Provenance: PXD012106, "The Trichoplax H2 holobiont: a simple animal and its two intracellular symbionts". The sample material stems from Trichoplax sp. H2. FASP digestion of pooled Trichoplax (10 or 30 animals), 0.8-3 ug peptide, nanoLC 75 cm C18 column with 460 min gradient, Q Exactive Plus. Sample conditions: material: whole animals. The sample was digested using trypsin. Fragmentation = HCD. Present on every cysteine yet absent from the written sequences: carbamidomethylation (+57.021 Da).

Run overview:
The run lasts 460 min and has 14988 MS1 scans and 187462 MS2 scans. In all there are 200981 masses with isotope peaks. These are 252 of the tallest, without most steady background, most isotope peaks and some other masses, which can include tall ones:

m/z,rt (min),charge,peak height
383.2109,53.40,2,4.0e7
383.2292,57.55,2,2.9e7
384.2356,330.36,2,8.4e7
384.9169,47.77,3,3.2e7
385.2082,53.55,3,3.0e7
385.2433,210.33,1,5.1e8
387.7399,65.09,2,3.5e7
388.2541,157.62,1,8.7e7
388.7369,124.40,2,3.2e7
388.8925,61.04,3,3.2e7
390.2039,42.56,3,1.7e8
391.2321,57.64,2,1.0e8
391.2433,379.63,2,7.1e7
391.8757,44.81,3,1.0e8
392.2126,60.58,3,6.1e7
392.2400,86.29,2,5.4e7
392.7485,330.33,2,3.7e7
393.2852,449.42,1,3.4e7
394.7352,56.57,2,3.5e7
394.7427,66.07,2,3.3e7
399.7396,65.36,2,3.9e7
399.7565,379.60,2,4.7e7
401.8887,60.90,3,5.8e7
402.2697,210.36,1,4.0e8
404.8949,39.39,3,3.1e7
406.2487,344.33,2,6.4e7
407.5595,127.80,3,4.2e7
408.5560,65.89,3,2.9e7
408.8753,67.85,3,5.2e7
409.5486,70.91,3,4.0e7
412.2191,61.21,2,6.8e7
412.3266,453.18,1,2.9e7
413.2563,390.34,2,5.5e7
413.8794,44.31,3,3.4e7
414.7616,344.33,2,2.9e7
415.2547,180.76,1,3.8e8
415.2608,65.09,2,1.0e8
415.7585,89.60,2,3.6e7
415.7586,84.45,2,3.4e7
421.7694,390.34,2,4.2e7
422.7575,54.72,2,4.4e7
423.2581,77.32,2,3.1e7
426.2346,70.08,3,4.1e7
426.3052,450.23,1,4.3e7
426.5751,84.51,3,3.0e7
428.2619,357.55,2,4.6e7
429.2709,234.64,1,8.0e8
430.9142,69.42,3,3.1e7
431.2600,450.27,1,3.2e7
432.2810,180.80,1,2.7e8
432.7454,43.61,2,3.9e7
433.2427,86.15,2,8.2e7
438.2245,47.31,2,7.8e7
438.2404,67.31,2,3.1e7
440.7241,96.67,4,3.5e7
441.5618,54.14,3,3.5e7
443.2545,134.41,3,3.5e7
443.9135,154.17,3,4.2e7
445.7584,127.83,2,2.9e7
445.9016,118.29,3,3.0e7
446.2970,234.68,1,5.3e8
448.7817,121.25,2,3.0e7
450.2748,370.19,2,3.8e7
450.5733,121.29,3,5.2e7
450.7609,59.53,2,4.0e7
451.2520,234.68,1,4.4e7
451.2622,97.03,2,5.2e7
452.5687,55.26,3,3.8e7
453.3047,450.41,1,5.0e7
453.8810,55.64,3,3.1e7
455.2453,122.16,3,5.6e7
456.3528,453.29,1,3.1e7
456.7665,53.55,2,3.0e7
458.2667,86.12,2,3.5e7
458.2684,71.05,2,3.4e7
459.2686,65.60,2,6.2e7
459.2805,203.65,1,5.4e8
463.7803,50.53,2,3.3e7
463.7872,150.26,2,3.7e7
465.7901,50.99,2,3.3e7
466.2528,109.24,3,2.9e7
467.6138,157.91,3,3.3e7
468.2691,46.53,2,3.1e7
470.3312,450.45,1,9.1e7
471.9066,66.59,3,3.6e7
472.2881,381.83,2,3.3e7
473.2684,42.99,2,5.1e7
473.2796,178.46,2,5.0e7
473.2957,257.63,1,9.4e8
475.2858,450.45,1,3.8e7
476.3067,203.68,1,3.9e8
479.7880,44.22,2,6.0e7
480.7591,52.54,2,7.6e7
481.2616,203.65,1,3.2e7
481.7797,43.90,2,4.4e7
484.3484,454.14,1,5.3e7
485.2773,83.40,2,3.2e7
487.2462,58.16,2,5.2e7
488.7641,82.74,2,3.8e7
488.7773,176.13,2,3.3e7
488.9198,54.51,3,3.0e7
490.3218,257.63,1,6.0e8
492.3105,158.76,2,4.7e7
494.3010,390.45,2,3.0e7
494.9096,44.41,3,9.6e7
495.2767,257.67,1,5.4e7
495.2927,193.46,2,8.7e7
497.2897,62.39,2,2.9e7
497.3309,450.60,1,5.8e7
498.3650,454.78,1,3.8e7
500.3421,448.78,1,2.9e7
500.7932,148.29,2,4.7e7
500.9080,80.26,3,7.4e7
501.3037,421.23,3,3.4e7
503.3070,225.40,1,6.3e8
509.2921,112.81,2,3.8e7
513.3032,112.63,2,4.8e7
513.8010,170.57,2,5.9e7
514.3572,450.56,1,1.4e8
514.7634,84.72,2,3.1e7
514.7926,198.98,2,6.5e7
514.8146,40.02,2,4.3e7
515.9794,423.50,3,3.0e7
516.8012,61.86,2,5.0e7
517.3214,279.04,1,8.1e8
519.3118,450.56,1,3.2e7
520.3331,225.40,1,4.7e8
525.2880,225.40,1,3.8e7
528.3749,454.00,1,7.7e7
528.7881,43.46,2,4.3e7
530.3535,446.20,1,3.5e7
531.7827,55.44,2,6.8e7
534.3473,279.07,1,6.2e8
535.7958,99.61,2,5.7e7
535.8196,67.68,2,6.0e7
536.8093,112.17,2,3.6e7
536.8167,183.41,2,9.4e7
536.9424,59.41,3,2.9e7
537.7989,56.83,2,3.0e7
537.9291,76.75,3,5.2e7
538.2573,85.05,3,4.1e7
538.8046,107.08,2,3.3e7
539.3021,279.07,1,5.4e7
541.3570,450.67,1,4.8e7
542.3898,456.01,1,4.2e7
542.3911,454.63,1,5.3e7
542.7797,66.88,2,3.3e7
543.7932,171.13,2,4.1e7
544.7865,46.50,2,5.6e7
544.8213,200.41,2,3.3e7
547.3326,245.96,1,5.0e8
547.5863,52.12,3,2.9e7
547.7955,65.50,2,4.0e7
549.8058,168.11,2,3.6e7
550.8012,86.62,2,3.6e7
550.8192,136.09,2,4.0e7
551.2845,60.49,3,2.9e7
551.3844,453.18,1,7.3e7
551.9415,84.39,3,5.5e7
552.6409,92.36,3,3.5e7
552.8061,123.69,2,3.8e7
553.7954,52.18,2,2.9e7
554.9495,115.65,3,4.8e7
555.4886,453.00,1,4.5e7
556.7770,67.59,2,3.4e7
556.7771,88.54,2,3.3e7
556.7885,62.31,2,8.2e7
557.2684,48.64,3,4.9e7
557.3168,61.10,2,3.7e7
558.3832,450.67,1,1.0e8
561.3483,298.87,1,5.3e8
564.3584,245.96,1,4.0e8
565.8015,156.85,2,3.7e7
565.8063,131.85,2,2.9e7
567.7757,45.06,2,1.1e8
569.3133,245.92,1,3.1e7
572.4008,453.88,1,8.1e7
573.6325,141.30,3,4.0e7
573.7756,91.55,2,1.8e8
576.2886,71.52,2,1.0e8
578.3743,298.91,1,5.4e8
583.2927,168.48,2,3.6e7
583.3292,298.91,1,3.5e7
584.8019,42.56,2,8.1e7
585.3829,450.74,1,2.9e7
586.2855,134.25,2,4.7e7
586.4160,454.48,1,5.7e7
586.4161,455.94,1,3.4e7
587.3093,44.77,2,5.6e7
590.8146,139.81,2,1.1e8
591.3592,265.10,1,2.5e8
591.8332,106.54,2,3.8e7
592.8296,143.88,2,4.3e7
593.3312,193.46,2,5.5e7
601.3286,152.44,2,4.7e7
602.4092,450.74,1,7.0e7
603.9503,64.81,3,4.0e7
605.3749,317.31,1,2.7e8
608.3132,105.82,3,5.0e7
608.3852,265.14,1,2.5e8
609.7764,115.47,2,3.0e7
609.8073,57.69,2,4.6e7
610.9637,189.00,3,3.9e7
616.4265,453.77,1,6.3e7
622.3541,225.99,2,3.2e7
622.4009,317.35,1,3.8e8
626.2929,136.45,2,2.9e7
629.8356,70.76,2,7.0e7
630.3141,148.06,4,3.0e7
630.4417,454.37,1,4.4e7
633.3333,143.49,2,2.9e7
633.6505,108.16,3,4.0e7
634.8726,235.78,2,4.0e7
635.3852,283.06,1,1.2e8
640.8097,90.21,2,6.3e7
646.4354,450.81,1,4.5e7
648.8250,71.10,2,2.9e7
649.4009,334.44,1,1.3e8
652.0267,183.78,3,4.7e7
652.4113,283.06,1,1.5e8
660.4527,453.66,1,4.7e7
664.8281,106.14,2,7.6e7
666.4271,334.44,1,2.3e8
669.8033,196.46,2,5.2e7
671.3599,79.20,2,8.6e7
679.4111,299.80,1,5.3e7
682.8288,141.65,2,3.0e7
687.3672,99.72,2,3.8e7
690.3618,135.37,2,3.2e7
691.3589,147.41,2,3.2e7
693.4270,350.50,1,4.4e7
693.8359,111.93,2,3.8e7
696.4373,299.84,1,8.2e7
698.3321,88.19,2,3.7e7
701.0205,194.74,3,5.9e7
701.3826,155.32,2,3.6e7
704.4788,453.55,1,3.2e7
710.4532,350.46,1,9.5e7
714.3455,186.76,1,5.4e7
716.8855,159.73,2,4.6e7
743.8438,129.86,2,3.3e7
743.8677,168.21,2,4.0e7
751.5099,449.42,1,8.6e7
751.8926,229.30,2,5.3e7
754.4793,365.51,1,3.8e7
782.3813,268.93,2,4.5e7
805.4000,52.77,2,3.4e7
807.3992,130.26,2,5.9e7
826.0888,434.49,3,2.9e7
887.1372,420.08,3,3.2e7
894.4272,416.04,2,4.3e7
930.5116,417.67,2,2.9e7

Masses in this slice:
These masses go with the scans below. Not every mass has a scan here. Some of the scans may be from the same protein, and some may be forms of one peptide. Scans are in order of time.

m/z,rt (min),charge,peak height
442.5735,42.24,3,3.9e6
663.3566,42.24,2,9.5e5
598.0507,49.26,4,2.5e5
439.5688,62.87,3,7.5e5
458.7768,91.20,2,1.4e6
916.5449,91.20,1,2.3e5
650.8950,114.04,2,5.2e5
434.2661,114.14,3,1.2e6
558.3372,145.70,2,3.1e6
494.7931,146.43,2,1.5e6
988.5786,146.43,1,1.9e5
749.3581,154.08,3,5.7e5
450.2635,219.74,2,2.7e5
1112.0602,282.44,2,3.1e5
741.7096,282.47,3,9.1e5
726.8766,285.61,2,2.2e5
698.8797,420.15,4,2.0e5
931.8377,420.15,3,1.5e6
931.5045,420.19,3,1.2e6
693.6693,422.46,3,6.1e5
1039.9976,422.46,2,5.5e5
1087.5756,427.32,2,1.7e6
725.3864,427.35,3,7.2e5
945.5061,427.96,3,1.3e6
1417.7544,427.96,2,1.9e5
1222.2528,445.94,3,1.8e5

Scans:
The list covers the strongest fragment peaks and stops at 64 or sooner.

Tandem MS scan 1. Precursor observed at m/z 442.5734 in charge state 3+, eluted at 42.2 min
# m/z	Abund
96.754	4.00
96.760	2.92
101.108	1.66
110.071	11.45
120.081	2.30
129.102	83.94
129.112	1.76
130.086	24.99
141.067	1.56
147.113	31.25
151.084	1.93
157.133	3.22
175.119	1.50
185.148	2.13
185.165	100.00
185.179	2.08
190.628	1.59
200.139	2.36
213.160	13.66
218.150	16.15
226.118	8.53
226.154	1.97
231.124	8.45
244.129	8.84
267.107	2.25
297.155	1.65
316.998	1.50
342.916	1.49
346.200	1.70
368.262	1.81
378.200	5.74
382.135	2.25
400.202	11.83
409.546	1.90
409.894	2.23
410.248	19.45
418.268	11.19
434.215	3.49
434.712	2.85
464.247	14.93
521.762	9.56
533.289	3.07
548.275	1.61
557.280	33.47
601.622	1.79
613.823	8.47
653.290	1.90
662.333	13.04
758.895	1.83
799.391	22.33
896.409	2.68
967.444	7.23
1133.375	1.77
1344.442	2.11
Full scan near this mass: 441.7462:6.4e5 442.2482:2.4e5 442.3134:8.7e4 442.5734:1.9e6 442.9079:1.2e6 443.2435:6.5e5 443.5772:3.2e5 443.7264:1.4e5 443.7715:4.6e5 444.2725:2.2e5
Explained peaks: a2 (185.165) | y1-H2O (129.102) | y10^2 (557.280) | y1 (147.113) | y1-NH3 (130.086) | y7 (799.391) | y2 (218.150) | y8^2 (464.247) | b2 (213.160) | y6 (662.333) | y7^2 (400.202) | imm(H) (110.071) | y4 (418.268) | y9^2 (521.762) | internal DK (244.129) | y11^2 (613.823) | y5 (533.289) | y2-H2O (200.139) | internal HE (267.107) | internal HED (382.135) | imm(K) (101.108) | y10-H2O^2 (548.275)
Suggested sequence: VIADKHEDSLAK
Assignment confidence: confident

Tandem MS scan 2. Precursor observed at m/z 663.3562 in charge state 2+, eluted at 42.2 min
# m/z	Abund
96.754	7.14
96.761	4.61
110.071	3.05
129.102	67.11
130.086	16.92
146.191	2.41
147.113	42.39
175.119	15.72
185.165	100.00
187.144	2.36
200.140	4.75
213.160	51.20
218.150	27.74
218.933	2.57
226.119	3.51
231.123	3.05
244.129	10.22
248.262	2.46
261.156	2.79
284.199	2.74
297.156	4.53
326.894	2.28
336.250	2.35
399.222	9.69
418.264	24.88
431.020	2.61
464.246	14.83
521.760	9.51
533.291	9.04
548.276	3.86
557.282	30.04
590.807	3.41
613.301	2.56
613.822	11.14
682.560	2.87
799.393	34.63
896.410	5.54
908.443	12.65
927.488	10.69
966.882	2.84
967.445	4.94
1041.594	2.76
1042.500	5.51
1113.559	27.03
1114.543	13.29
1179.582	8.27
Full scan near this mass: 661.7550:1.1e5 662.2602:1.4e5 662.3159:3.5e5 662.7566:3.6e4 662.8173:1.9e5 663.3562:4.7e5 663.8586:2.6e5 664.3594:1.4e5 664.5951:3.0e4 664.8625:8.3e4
The same neutral mass as scan 1, in a different charge state and at about the same time. The peaks in common include that scan's y2, y4, y5, y7, y8^2, y9^2, y10^2 and y11^2.
Explained peaks: a2 (185.165) | y1-H2O (129.102) | b2 (213.160) | y1 (147.113) | y7 (799.393) | y10^2 (557.282) | y2 (218.150) | y10 (1113.559) | y4 (418.264) | y1-NH3 (130.086) | y8^2 (464.246) | b8 (908.443) | y11^2 (613.822) | y8 (927.488) | internal DK (244.129) | b4 (399.222) | y9^2 (521.760) | y5 (533.291) | y2-H2O (200.140) | y10-H2O^2 (548.276) | imm(H) (110.071) | b3 (284.199)
Suggested sequence: VIADKHEDSLAK
Assignment confidence: confident

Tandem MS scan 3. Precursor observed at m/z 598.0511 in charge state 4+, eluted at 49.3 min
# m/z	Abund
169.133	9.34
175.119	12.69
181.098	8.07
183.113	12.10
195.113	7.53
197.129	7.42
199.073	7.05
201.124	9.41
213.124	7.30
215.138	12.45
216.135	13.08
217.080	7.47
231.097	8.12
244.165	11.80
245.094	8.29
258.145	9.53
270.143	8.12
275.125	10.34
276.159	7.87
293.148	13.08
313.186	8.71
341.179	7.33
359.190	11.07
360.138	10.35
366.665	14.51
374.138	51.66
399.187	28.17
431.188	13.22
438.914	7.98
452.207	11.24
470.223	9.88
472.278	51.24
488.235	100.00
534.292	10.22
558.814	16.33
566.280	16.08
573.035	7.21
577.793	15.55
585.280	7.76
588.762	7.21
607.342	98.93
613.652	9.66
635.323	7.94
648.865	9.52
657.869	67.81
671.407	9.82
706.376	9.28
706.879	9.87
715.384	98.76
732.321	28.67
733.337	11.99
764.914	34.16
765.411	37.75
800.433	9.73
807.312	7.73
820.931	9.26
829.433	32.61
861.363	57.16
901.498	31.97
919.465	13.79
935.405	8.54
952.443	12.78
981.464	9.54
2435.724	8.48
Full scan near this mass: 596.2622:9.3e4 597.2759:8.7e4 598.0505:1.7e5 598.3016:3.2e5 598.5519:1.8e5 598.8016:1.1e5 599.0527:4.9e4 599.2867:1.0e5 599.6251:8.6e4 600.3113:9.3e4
Explained peaks: b4 (488.235) | y11^2 (607.342) | y13^2 (715.384) | y12^2 (657.869) | b7 (861.363) | internal EPM(ox) (374.138) | y4 (472.278) | y14^2 iso1 (765.411) | y14^2 (764.914) | y15^2 (829.433) | y8 (901.498) | b6 (732.321) | y10^2 (558.814) | b6^2 (366.665) | b7^2 (431.188) | internal SK (216.135) | b5^2 (293.148) | b3 (359.190) | internal TEE (360.138) | b4-H2O (470.223) | y13-NH3^2 (706.879) | y6 (671.407) | y2-H2O (258.145) | y12-H2O^2 (648.865) | internal PV-CO (169.133) | y13-H2O^2 (706.376) | y15-NH3^2 (820.931) | internal PSK (313.186) | internal PM(ox) (245.094) | internal TE (231.097) | y12^3 (438.914) | y2 (276.159) | b5 (585.280) | internal DT (217.080) | internal PV (197.129) | b3-H2O (341.179) | b2-NH3 (213.124) | b10^2 (588.762) | internal DT-H2O (199.073)
Suggested sequence: KTEEPM(ox)EVDTPSKTEAKPVEK
Assignment confidence: confident

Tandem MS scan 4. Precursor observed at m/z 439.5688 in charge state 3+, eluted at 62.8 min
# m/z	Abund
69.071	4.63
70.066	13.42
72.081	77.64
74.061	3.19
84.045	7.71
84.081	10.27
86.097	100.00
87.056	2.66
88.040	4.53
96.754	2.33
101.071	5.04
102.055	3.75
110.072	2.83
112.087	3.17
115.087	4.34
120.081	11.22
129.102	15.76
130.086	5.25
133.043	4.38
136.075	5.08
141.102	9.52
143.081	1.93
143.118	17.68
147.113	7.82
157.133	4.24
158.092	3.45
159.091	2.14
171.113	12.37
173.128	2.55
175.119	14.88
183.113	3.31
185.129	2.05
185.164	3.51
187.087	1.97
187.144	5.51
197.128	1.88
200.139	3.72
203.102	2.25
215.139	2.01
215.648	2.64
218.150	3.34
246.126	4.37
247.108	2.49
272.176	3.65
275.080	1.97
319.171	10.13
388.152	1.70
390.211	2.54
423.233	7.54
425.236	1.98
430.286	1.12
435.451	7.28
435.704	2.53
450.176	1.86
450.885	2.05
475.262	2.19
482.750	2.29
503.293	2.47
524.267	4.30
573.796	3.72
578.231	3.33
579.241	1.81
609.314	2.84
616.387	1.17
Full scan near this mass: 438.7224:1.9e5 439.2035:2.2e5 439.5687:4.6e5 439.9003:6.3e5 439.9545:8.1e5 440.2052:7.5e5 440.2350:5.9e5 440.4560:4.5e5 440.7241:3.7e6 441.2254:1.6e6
Explained peaks: imm(V) (72.081) | a2 (143.118) | y1 (175.119) | b2 (171.113) | y7^2 (423.233) | imm(D) (88.040) | y9^2 (524.267) | y10^2 (573.796) | y1-NH3 (158.092) | imm(R-NH3) (112.087) | y11^2 (609.314) | imm(N) (87.056) | y3^2 (215.648) | y3 (430.286)
Suggested sequence: VAVSDVNSDVRR
Assignment confidence: confident

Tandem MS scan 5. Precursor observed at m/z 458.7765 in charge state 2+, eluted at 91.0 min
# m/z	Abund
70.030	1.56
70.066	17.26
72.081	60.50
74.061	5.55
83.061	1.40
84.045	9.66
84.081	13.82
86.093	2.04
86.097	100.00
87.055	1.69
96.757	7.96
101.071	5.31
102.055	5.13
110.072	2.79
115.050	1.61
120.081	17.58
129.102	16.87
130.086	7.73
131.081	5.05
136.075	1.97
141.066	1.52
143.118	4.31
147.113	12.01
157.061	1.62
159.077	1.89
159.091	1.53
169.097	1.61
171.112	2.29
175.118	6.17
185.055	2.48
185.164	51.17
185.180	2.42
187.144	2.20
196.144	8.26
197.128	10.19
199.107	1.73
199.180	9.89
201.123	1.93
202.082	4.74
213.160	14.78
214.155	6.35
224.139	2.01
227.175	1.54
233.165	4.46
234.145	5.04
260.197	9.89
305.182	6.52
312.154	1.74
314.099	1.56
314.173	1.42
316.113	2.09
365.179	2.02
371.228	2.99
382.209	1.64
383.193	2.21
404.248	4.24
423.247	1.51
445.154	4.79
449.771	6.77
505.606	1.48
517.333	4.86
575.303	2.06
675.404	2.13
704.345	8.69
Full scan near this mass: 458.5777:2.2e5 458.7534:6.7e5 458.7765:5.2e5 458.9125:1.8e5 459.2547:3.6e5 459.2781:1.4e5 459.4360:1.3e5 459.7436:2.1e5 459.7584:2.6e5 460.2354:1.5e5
Explained peaks: imm(L/I) (86.097) | imm(V) (72.081) | internal LV-CO (185.164) | y1-H2O (129.102) | internal LV (213.160) | imm(K-NH3) (84.081) | y1 (147.113) | imm(Q-NH3) (84.045) | y1-NH3 (130.086) | prec-H2O^2 (449.771) | y3 (305.182) | a2 (214.155) | a1 (101.071) | internal SA-CO (131.081) | y2 (234.145) | y5 (517.333) | internal VA-CO (143.118) | y4 (404.248) | internal SALV (371.228) | internal VA (171.112) | b4-NH3 (383.193) | y7 (675.404) | b2-H2O (224.139) | internal LS (201.123) | internal SA (159.077) | b3-NH3 (312.154) | b4-H2O (382.209) | internal SA-H2O (141.066)
Suggested sequence: QLSALVASK
Assignment confidence: confident

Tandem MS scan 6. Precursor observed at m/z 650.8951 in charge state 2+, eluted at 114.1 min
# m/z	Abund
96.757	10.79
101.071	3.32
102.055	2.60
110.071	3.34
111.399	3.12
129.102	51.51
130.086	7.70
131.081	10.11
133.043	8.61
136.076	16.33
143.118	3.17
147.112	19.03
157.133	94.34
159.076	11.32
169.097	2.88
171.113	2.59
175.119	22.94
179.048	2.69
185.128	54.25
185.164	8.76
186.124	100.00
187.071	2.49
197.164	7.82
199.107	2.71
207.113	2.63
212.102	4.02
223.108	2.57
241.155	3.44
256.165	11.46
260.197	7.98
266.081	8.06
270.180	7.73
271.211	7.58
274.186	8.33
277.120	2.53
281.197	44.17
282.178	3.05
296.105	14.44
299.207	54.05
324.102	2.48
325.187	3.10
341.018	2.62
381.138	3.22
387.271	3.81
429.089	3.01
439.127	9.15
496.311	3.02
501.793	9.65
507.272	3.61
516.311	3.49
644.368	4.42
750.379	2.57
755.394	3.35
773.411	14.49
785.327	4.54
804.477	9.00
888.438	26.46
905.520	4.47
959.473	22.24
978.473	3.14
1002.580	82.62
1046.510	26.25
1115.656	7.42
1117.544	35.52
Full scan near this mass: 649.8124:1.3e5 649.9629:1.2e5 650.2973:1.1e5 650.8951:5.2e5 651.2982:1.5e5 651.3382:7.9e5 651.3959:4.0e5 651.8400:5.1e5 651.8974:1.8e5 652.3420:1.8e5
Explained peaks: b2 (186.124) | y10 (1002.580) | b3 (299.207) | y1-H2O (129.102) | b3-H2O (281.197) | y1 (147.112) | y10^2 (501.793) | y8 (804.477) | y1-NH3 (130.086) | a3 (271.211) | y11 (1115.656) | y9 (905.520) | y5 (507.272) | b3-NH3 (282.178) | internal PTAIL (496.311) | b2-NH3 (169.097)
Suggested sequence: GKIPTAILSTTAK
Assignment confidence: confident
Looks chimeric with: AIASADEQELVR [z=2] - y1 (175.119) | b2 (185.128) | b3 (256.165) | y2 (274.186) | y3 (387.271) | y4 (516.311) | y5 (644.368) | y6 (773.411) | y7 (888.438) | y8 (959.473) | y9 (1046.510) | y10 (1117.544)

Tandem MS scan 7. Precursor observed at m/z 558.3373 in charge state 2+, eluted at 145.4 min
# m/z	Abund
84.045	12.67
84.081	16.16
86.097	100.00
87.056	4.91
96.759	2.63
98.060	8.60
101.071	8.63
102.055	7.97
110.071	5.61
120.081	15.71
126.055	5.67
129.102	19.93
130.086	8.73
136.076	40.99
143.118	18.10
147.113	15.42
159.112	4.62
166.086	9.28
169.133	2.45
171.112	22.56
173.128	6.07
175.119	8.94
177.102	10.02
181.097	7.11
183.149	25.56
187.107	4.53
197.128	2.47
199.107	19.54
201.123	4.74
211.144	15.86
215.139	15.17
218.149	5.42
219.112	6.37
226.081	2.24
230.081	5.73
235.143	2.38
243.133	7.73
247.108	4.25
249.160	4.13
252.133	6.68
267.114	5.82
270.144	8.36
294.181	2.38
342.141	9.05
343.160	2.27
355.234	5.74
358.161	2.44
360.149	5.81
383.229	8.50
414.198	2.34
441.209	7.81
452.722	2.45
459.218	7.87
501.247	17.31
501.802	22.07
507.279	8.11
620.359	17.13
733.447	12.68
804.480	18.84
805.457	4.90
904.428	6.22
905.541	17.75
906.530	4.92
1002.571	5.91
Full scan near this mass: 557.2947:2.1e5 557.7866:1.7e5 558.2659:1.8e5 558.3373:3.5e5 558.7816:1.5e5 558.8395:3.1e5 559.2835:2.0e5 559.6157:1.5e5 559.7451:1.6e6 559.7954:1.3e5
Compared with scan 6, this peptide measures about 185.12 Da lighter. Shared peaks include that scan's y1, y5, y8, y10 and y10^2.
Explained peaks: imm(L/I) (86.097) | a2 (183.149) | internal PT-CO (171.112) | y10^2 (501.802) | y1-H2O (129.102) | internal PT (199.107) | y8 (804.480) | y9 (905.541) | y6 (620.359) | imm(K-NH3) (84.081) | b2 (211.144) | y1 (147.113) | y7 (733.447) | y1-NH3 (130.086) | b4 (383.229) | internal PTA (270.144) | y5 (507.279) | internal PT-H2O (181.097) | internal PTA-H2O (252.133) | y10 (1002.571) | a4 (355.234) | y2 (218.149) | y2-NH3 (201.123) | b3-H2O (294.181)
Suggested sequence: IPTAILSTTAK
Assignment confidence: confident

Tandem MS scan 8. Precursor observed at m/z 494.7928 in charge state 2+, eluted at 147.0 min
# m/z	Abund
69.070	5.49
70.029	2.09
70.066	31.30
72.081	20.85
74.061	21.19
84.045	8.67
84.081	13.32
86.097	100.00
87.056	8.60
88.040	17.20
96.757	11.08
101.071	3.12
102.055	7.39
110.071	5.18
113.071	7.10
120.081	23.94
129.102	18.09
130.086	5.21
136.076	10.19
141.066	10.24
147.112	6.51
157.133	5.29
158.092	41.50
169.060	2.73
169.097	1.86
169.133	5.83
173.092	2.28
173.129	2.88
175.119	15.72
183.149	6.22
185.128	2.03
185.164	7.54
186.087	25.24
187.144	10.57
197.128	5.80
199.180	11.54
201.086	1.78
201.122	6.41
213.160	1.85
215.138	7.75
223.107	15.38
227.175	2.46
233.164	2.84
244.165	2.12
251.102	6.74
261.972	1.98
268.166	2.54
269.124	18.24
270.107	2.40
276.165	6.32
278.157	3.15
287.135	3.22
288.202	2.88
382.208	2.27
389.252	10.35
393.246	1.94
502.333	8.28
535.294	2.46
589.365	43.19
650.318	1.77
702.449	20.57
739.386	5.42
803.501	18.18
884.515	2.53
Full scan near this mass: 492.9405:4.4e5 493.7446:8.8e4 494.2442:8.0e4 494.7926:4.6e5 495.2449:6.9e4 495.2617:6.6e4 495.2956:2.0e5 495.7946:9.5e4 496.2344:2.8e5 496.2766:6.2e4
Explained peaks: imm(L/I) (86.097) | y5 (589.365) | a2 (158.092) | b2 (186.087) | imm(T) (74.061) | y6 (702.449) | b3-H2O (269.124) | y7 (803.501) | y1 (175.119) | internal LL-CO (199.180) | internal TI-CO (187.144) | y3 (389.252) | a1 (87.056) | y4 (502.333) | internal TI (215.138) | internal IS (201.122) | y2 (276.165) | internal TI-H2O (197.128) | b3 (287.135) | internal IS-CO (173.129) | b2-NH3 (169.060) | internal LL (227.175) | b3-NH3 (270.107) | internal AT (173.092) | b4-H2O (382.208) | y7-H2O^2 (393.246)
Suggested sequence: NATISLLTR
Assignment confidence: confident

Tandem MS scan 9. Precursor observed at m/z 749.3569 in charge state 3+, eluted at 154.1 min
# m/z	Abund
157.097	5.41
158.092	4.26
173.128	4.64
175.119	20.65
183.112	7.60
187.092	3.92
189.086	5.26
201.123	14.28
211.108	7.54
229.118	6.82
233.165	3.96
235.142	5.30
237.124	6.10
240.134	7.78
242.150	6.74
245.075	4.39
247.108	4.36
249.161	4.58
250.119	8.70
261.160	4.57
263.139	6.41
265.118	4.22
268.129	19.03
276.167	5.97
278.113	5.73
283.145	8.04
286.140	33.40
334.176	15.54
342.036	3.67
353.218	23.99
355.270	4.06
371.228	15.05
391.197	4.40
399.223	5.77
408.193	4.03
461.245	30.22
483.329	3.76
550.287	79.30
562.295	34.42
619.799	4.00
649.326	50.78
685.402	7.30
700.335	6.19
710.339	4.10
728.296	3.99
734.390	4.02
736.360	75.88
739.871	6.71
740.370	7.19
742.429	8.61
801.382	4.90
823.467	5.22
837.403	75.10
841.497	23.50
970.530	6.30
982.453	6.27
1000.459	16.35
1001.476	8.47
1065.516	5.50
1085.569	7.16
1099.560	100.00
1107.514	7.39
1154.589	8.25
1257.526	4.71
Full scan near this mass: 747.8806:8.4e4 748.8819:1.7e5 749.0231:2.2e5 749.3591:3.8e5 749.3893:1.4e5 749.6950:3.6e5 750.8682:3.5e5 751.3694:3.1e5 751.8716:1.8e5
Explained peaks: none made
Suggested sequence: no confident match

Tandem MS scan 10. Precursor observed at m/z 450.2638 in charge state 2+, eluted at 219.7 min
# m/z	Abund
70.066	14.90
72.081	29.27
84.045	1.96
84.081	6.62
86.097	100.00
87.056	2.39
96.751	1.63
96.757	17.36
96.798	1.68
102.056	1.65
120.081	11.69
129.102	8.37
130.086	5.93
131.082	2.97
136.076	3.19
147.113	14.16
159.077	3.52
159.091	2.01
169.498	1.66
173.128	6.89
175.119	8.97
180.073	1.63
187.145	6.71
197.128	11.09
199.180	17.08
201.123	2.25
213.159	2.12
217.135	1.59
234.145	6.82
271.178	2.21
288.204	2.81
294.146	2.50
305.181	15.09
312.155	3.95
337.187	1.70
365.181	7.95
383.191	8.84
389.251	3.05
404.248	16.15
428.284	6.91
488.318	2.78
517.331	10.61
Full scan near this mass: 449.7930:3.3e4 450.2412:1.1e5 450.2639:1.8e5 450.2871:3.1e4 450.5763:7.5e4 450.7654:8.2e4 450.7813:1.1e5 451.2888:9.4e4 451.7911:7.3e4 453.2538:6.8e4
Against scan 5, this peptide measures about 17.03 Da lighter. The peaks in common include scan 5's y1, y2, y3, y4 and y5.
Explained peaks: imm(L/I) (86.097) | imm(V) (72.081) | y4 (404.248) | y3 (305.181) | y1 (147.113) | a2 (197.128) | y5 (517.331) | b4 (383.191) | y1-H2O (129.102) | b4-H2O (365.181) | internal LS-CO (173.128) | y2 (234.145) | imm(K-NH3) (84.081) | y1-NH3 (130.086) | b3 (312.155) | internal SA (159.077) | internal SA-CO (131.082) | b3-H2O (294.146) | internal LS (201.123) | internal LV (213.159) | a1 (84.045)
Suggested sequence: (pyro)-QLSALVASK
Assignment confidence: confident

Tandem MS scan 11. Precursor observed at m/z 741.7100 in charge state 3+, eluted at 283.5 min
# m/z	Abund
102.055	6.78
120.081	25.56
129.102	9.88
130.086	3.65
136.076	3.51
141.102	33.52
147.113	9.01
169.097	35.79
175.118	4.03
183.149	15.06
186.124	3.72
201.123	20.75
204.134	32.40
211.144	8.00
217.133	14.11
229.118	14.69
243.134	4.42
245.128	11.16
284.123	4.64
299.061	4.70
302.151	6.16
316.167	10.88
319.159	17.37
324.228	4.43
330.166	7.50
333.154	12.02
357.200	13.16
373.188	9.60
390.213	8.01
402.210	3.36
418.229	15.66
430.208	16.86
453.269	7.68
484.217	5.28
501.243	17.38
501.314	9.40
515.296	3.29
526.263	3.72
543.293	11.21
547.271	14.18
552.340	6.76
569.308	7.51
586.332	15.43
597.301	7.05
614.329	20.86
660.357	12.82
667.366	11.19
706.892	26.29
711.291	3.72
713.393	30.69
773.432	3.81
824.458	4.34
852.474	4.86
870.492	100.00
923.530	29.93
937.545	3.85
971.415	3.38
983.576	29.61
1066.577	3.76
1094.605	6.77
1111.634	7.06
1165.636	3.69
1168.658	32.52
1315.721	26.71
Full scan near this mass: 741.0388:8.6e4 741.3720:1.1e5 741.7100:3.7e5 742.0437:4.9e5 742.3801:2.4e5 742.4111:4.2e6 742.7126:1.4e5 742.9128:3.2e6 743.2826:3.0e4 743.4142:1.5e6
Explained peaks: y6 (713.393) | y8 (923.530) | a2 (201.123) | b2 (229.118) | y6^2 (357.200) | y4 (501.314) | b3 (330.166) | imm(E) (102.055) | y1 (175.118)
Suggested sequence: DLTPGESQETLEPLPDVNIR
Assignment confidence: fairly confident
Looks chimeric with: APFGQLPILEVDGK [z=2] - y1 (147.113) | b2 (169.097) | y2 (204.134) | b3 (316.167) | y3 (319.159) | b4 (373.188) | y4 (418.229) | b5 (501.243) | y5 (547.271) | b6 (614.329) | y6 (660.357) | y8 (870.492) | b9 (937.545) | y9 (983.576) | y10 (1111.634) | y11 (1168.658) | y12 (1315.721)

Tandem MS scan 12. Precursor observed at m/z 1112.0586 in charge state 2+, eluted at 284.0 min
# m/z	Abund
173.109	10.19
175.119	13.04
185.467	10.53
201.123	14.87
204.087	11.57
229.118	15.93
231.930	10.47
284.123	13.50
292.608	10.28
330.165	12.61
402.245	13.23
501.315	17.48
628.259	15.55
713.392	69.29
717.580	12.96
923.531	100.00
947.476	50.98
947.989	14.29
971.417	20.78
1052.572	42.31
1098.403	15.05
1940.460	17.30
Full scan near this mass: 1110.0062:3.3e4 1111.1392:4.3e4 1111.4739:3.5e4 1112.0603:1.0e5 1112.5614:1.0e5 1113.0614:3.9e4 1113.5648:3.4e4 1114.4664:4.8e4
Same neutral mass as scan 11, in a different charge state. The peaks in common include scan 11's b2, b3, y1, y4, y6 and y8.
Explained peaks: y8 (923.531) | y6 (713.392) | y17^2 (947.476) | y9 (1052.572) | y4 (501.315) | b2 (229.118) | internal PGESQE (628.259) | a2 (201.123) | internal PGE (284.123) | y3 (402.245) | y1 (175.119) | b3 (330.165)
Suggested sequence: DLTPGESQETLEPLPDVNIR
Assignment confidence: fairly confident

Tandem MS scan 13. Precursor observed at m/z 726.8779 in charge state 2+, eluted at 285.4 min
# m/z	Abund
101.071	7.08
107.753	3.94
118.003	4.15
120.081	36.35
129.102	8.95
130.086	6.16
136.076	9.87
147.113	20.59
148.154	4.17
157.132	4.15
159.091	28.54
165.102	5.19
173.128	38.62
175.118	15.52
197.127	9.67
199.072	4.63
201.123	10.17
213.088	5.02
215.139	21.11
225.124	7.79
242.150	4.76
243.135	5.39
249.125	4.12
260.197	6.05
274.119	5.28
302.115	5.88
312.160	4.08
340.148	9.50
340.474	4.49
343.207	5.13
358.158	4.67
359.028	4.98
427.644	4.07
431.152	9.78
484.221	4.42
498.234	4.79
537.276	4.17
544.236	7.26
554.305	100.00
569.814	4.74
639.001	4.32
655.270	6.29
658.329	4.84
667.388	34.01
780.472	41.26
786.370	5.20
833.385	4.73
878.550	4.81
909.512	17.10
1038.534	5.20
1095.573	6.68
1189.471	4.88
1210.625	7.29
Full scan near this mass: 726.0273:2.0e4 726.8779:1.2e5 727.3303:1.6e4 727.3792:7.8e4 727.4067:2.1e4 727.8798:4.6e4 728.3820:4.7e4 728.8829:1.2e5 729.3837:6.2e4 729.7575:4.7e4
Explained peaks: y5 (554.305) | y7 (780.472) | y6 (667.388) | imm(W) (159.091) | a2 (215.139) | y8 (909.512) | y1 (175.118) | internal DWE (431.152) | b3-H2O (340.148) | b2-H2O (225.124) | y10 (1210.625) | b4 (544.236) | y9 (1095.573) | b5-H2O (655.270) | internal DW (302.115) | b2 (243.135) | internal DW-CO (274.119) | b6 (786.370) | y3 (343.207) | b3 (358.158) | y5-NH3 (537.276)
Suggested sequence: ELDWELLPNPAR
Assignment confidence: confident

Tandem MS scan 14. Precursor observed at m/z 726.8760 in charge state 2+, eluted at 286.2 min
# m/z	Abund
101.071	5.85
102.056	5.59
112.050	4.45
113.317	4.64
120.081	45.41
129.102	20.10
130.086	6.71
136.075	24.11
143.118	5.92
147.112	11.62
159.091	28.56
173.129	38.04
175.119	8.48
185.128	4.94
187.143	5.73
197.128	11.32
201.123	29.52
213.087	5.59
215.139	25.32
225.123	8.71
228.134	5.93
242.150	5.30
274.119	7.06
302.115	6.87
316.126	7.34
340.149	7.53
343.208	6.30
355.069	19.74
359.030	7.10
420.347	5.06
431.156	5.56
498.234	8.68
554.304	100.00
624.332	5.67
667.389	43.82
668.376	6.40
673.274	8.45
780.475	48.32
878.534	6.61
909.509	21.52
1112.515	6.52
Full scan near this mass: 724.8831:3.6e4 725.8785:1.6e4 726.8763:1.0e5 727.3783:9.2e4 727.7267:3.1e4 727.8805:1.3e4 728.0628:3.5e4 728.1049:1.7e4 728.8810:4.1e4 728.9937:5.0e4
Same precursor as scan 13. Recurring here: that scan's y1, y3, y5, y6, y7 and y8.
Explained peaks: y5 (554.304) | y7 (780.475) | y6 (667.389) | imm(W) (159.091) | a2 (215.139) | y8 (909.509) | b2-H2O (225.123) | y1 (175.119) | b5 (673.274) | b3-H2O (340.149) | internal WE (316.126) | internal DW-CO (274.119) | internal DW (302.115) | y3 (343.208) | a1 (102.056) | internal DWE (431.156)
Suggested sequence: ELDWELLPNPAR
Assignment confidence: confident

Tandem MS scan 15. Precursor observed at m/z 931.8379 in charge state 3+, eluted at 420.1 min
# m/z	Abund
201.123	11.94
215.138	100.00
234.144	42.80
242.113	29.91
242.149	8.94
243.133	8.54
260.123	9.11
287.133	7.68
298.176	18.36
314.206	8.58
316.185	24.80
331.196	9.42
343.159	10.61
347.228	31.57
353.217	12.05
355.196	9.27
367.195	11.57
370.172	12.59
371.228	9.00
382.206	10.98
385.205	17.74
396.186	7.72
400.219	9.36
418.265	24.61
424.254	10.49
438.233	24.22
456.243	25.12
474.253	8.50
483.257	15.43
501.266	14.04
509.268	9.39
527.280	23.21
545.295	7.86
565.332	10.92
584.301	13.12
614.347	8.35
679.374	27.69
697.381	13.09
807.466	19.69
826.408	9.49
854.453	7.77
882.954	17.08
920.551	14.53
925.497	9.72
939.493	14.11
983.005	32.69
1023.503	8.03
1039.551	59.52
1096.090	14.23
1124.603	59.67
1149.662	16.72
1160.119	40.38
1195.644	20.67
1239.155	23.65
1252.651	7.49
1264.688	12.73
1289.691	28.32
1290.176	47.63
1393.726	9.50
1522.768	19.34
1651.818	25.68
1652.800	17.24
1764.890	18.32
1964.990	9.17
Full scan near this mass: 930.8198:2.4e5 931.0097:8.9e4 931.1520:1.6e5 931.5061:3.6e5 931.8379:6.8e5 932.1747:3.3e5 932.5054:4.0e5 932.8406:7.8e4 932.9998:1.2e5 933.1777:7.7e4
Explained peaks: b2 (215.138) | y20^2 (1124.603) | y18^2 (1039.551) | y2 (234.144) | y21^2 (1160.119) | y17^2 (983.005) | y3 (347.228) | internal TSA-H2O (242.113) | y24^2 (1289.691) | y6 (679.374) | y14 (1651.818) | b5-H2O (456.243) | b3 (316.185) | y4 (418.265) | y23^2 (1239.155) | b6-H2O (527.280) | y22^2 (1195.644) | y7 (807.466) | y13 (1522.768) | b3-H2O (298.176) | y15 (1764.890) | b4-H2O (385.205) | y15^2 (882.954) | y10 (1149.662) | y8 (920.551) | y19^2 (1096.090) | y16^2 (939.493) | b7-H2O (584.301) | y11 (1264.688) | y4-NH3^2 (201.123) | y5 (565.332) | prec-H2O^3 (925.497) | y12 (1393.726) | y14^2 (826.408) | y17 (1964.990) | internal TSA (260.123) | internal GIIS (371.228) | internal QL (242.149) | internal IIS (314.206) | internal LE (243.133) | b5 (474.253) | b6 (545.295) | internal SAAG (287.133)
Suggested sequence: TLTSAAGIISLLEEEDTQLKNFALSK as its M+1 isotope
Assignment confidence: confident

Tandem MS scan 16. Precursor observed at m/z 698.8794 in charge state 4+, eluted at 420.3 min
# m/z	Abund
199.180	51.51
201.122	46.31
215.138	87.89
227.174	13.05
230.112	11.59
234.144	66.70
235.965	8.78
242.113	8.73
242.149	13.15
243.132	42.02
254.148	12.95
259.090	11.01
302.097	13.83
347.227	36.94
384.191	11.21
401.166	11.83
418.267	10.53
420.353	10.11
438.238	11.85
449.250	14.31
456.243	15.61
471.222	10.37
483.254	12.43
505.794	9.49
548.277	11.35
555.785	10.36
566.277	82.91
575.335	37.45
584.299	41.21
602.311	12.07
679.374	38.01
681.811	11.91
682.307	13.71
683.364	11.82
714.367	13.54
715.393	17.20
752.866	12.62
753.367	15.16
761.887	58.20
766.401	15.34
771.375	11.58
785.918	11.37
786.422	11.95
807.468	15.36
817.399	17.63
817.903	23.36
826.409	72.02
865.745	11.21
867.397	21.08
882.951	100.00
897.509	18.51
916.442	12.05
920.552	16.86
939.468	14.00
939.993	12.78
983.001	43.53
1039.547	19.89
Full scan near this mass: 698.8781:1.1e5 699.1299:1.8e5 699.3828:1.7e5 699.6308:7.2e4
Explained peaks: y15^2 (882.951) | b2 (215.138) | y14^2 (826.409) | y2 (234.144) | y13^2 (761.887) | internal II-CO (199.180) | y4-NH3^2 (201.122) | y17^2 (983.001) | internal LE (243.132) | b7-H2O (584.299) | y6 (679.374) | y10^2 (575.335) | y3 (347.227) | y14-NH3^2 (817.903) | y18^2 (1039.547) | b10-H2O (897.509) | y14-H2O^2 (817.399) | b8 (715.393) | y8 (920.552) | b5-H2O (456.243) | y7 (807.468) | y13-NH3^2 (753.367) | internal QL (242.149) | internal II (227.174) | b7 (602.311) | internal TQ (230.112) | internal EE (259.090) | y4 (418.267)
Suggested sequence: TLTSAAGIISLLEEEDTQLKNFALSK
Assignment confidence: confident

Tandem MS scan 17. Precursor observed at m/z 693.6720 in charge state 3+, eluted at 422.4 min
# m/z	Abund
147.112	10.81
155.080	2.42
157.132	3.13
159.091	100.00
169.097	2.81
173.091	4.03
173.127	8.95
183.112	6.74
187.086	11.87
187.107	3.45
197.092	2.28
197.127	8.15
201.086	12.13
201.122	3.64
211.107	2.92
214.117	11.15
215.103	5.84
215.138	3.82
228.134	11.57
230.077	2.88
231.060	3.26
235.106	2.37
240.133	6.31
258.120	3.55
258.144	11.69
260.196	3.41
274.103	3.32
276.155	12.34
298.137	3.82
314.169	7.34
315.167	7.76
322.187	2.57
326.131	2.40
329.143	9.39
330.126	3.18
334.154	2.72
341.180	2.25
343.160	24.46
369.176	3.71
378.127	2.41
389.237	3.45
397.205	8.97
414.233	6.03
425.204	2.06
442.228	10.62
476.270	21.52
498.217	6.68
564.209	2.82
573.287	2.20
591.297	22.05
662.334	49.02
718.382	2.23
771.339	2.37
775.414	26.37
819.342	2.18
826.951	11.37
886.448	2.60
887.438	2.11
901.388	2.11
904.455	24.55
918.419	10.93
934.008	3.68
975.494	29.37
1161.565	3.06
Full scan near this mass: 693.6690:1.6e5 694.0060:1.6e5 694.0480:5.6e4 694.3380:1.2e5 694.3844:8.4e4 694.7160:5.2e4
Explained peaks: imm(W) (159.091) | y6 (662.334) | y9 (975.494) | y7 (775.414) | y8 (904.455) | b3 (343.160) | y5 (591.297) | y4 (476.270) | y2 (276.155) | internal AE (201.086) | y2-H2O (258.144) | b2 (228.134) | b8 (918.419) | y1 (147.112) | b4 (442.228) | internal NDV (329.143) | internal SI-CO (173.127) | a3 (315.167) | internal DVV (314.169) | internal SI-H2O (183.112) | a4 (414.233) | internal DV (215.103) | internal AE-CO (173.091) | internal SI (201.122) | internal WA (258.120) | internal DV-CO (187.107) | y3 (389.237) | internal ADS (274.103) | internal DD (231.060) | internal VDD (330.126) | y10 (1161.565) | b2-NH3 (211.107) | internal ND (230.077) | internal DDFW (564.209) | internal FW (334.154) | y8-H2O (886.448) | internal DDF (378.127) | b3-NH3 (326.131) | b7 (771.339) | y5-H2O (573.287) | y8-NH3 (887.438) | b8-NH3 (901.388) | b4-NH3 (425.204)
Suggested sequence: LNDVVDDFWAEIADSIEK
Assignment confidence: confident

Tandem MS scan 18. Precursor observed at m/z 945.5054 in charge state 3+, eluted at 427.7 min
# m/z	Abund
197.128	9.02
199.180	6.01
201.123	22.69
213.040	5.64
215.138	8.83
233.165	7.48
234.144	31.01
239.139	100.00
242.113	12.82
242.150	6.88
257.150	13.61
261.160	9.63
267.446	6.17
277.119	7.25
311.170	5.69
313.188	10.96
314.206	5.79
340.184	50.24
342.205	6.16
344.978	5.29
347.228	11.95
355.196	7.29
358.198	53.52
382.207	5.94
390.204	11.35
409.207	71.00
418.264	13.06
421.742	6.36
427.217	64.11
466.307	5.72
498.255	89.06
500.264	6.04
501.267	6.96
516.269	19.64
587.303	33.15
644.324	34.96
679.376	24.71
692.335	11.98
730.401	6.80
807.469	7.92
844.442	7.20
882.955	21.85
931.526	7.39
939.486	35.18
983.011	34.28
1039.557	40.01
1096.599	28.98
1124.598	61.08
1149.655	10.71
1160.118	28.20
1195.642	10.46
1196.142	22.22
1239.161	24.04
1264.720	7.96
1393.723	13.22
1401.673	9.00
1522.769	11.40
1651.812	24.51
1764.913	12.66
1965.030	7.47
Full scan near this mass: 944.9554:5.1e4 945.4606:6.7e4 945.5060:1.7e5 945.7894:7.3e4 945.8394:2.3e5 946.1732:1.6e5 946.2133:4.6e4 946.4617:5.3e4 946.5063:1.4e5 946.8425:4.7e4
Compared with scan 16, the neutral mass is about 42.01 Da heavier. The peaks in common include scan 16's y2, y3, y4, y6, y7, y15^2, y17^2 and y18^2. Moved by the same mass: scan 16's b2 to 257.150, b7 to 644.324.
Explained peaks: b2-H2O (239.139) | b5-H2O (498.255) | b4-H2O (427.217) | y20^2 (1124.598) | b3 (358.198) | b3-H2O (340.184) | y18^2 (1039.557) | y16^2 (939.486) | b7 (644.324) | y17^2 (983.011) | b6 (587.303) | y2 (234.144) | y21^2 (1160.118) | y6 (679.376) | y14 (1651.812) | y23^2 (1239.161) | y4-NH3^2 (201.123) | y22^2 iso1 (1196.142) | y15^2 (882.955) | b5 (516.269) | b2 (257.150) | y12 (1393.723) | y4 (418.264) | y15 (1764.913) | y3 (347.228) | y13 (1522.769) | internal AAGI (313.188) | y10 (1149.655) | y22^2 (1195.642) | internal LT-H2O (197.128) | internal LT (215.138) | y7 (807.469) | y17 (1965.030) | internal QL (242.150) | internal IIS (314.206)
Suggested sequence: (ac)-TLTSAAGIISLLEEEDTQLKNFALSK
Assignment confidence: confident

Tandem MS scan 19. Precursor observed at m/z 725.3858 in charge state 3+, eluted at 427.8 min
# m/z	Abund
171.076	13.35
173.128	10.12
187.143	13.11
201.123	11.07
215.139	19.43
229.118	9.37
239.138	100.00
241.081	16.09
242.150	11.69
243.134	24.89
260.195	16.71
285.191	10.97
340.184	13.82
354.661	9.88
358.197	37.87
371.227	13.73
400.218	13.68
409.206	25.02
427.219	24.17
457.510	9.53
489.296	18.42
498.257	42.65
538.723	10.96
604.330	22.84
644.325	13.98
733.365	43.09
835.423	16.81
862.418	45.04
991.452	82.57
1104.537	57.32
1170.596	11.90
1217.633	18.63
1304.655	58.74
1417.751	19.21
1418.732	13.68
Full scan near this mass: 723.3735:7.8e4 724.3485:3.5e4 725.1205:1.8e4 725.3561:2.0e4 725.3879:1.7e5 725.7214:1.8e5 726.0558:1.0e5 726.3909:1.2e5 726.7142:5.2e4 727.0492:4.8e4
Compared with scan 18, this peptide measures about 660.36 Da lighter. Recurring here: scan 18's b3 and b7. Moved by the same mass: that scan's y10 to 489.296 (y4 here), y12 to 733.365 (y6 here), y13 to 862.418 (y7 here), y14 to 991.452 (y8 here), y15 to 1104.537 (y9 here).
Explained peaks: b2-H2O (239.138) | y8 (991.452) | y11 (1304.655) | y9 (1104.537) | y7 (862.418) | y6 (733.365) | b5-H2O (498.257) | b3 (358.197) | internal LE (243.134) | b4-H2O (427.219) | y5 (604.330) | internal LT (215.139) | y12 (1417.751) | y10 (1217.633) | y4 (489.296) | y2 (260.195) | b7 (644.325) | b3-H2O (340.184) | y3-NH3 (371.227) | internal LT-CO (187.143) | internal QL (242.150) | internal IS (201.123) | internal IS-CO (173.128)
Suggested sequence: (ac)-TLTSAAGIISLLEEEDTQLK
Assignment confidence: confident

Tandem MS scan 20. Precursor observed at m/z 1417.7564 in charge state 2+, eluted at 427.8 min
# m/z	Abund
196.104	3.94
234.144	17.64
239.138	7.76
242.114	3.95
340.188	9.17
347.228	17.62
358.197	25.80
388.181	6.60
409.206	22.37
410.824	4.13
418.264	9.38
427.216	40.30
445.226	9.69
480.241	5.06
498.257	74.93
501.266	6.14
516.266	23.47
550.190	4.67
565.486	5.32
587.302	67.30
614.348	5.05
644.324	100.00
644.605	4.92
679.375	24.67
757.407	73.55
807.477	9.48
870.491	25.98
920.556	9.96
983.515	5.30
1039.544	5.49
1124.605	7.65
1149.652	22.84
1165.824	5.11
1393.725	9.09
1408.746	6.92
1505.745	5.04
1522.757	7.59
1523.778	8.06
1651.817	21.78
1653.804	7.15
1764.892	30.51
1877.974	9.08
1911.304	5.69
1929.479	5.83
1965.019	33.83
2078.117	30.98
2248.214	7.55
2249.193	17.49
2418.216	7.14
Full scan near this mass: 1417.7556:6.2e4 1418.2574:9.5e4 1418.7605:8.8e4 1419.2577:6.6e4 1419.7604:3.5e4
The same neutral mass as scan 18, in a different charge state and at about the same time. The peaks in common include scan 18's y10, y12, y13, y14, y15, y17, y18^2 and y20^2.
Explained peaks: b7 (644.324) | b5-H2O (498.257) | b8 (757.407) | b6 (587.302) | b4-H2O (427.216) | y17 (1965.019) | y18 (2078.117) | y15 (1764.892) | b9 (870.491) | b3 (358.197) | y6 (679.375) | b5 (516.266) | y10 (1149.652) | y14 (1651.817) | y2 (234.144) | y3 (347.228) | y8 (920.556) | b4 (445.226) | y7 (807.477) | y4 (418.264) | b3-H2O (340.188) | y12 (1393.725) | y16 (1877.974) | b2-H2O (239.138) | y20^2 (1124.605) | y13 (1522.757) | y20 (2248.214) | prec-H2O^2 (1408.746) | y18^2 (1039.544) | y13-NH3 (1505.745)
Suggested sequence: (ac)-TLTSAAGIISLLEEEDTQLKNFALSK
Assignment confidence: confident

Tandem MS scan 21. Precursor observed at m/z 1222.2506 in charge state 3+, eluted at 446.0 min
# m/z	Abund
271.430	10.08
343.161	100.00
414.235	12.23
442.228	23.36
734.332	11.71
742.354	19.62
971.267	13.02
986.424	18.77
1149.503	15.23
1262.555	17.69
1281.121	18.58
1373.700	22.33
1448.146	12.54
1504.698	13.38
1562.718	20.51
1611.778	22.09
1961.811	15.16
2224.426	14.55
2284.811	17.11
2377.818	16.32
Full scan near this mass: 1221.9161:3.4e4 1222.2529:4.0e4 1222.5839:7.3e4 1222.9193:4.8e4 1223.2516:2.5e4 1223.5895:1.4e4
Explained peaks: b3 (343.161) | b4 (442.228) | y27^2 (1611.778) | y6 (742.354) | y8 (986.424) | y10 (1262.555) | y9 (1149.503) | y25^2 (1504.698) | a4 (414.235)
Suggested sequence: LNDVVDDFWAEIADSIEKIEVLYEDAGFEYR as its M+1 isotope
Assignment confidence: tentative

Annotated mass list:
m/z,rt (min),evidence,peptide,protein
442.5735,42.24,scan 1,VIADKHEDSLAK,26S proteasome non-ATPase regulatory subunit 1 (B3S5N5)
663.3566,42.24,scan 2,VIADKHEDSLAK,26S proteasome non-ATPase regulatory subunit 1 (B3S5N5)
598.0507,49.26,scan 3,KTEEPM(ox)EVDTPSKTEAKPVEK,26S proteasome non-ATPase regulatory subunit 1 (B3S5N5)
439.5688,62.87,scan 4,VAVSDVNSDVRR,26S proteasome non-ATPase regulatory subunit 1 (B3S5N5)
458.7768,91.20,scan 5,QLSALVASK,26S proteasome non-ATPase regulatory subunit 1 (B3S5N5)
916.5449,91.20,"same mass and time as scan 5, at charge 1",QLSALVASK,26S proteasome non-ATPase regulatory subunit 1 (B3S5N5)
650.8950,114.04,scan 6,GKIPTAILSTTAK,26S proteasome non-ATPase regulatory subunit 1 (B3S5N5)
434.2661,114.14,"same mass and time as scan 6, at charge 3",GKIPTAILSTTAK,26S proteasome non-ATPase regulatory subunit 1 (B3S5N5)
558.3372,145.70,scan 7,IPTAILSTTAK,26S proteasome non-ATPase regulatory subunit 1 (B3S5N5)
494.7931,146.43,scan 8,NATISLLTR,26S proteasome non-ATPase regulatory subunit 1 (B3S5N5)
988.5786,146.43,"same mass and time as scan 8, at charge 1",NATISLLTR,26S proteasome non-ATPase regulatory subunit 1 (B3S5N5)
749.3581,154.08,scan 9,not assigned,-
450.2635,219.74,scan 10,(pyro)-QLSALVASK,26S proteasome non-ATPase regulatory subunit 1 (B3S5N5)
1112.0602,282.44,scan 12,DLTPGESQETLEPLPDVNIR,26S proteasome non-ATPase regulatory subunit 1 (B3S5N5)
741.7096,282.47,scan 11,DLTPGESQETLEPLPDVNIR,26S proteasome non-ATPase regulatory subunit 1 (B3S5N5)
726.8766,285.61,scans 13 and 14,ELDWELLPNPAR,26S proteasome non-ATPase regulatory subunit 1 (B3S5N5)
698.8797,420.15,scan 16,TLTSAAGIISLLEEEDTQLKNFALSK,26S proteasome non-ATPase regulatory subunit 1 (B3S5N5)
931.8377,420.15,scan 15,TLTSAAGIISLLEEEDTQLKNFALSK as its M+1 isotope,26S proteasome non-ATPase regulatory subunit 1 (B3S5N5)
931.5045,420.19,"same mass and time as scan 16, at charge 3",TLTSAAGIISLLEEEDTQLKNFALSK,26S proteasome non-ATPase regulatory subunit 1 (B3S5N5)
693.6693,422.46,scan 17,LNDVVDDFWAEIADSIEK,26S proteasome non-ATPase regulatory subunit 1 (B3S5N5)
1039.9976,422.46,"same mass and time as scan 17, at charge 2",LNDVVDDFWAEIADSIEK,26S proteasome non-ATPase regulatory subunit 1 (B3S5N5)
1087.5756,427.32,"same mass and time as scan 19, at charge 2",(ac)-TLTSAAGIISLLEEEDTQLK,26S proteasome non-ATPase regulatory subunit 1 (B3S5N5)
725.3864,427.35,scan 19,(ac)-TLTSAAGIISLLEEEDTQLK,26S proteasome non-ATPase regulatory subunit 1 (B3S5N5)
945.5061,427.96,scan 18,(ac)-TLTSAAGIISLLEEEDTQLKNFALSK,26S proteasome non-ATPase regulatory subunit 1 (B3S5N5)
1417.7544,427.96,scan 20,(ac)-TLTSAAGIISLLEEEDTQLKNFALSK,26S proteasome non-ATPase regulatory subunit 1 (B3S5N5)
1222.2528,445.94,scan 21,LNDVVDDFWAEIADSIEKIEVLYEDAGFEYR as its M+1 isotope (uncertain),"26S proteasome non-ATPase regulatory subunit 1 (B3S5N5), if the peptide is right"

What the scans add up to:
- Scans 1, 2, 3, 4, 5, 6, 7, 8, 10, 11, 12, 13, 14, 15, 16, 17, 18, 19 and 20: 12 peptides of 26S proteasome non-ATPase regulatory subunit 1 (TRIADDRAFT_64198, B3S5N5, Trichoplax adhaerens). These scans cover residues 2-45, 59-67, 617-628, 728-739, 755-763, 838-850, 870-902 and 935-954 of its 973 residues. Scan 21 may belong here too.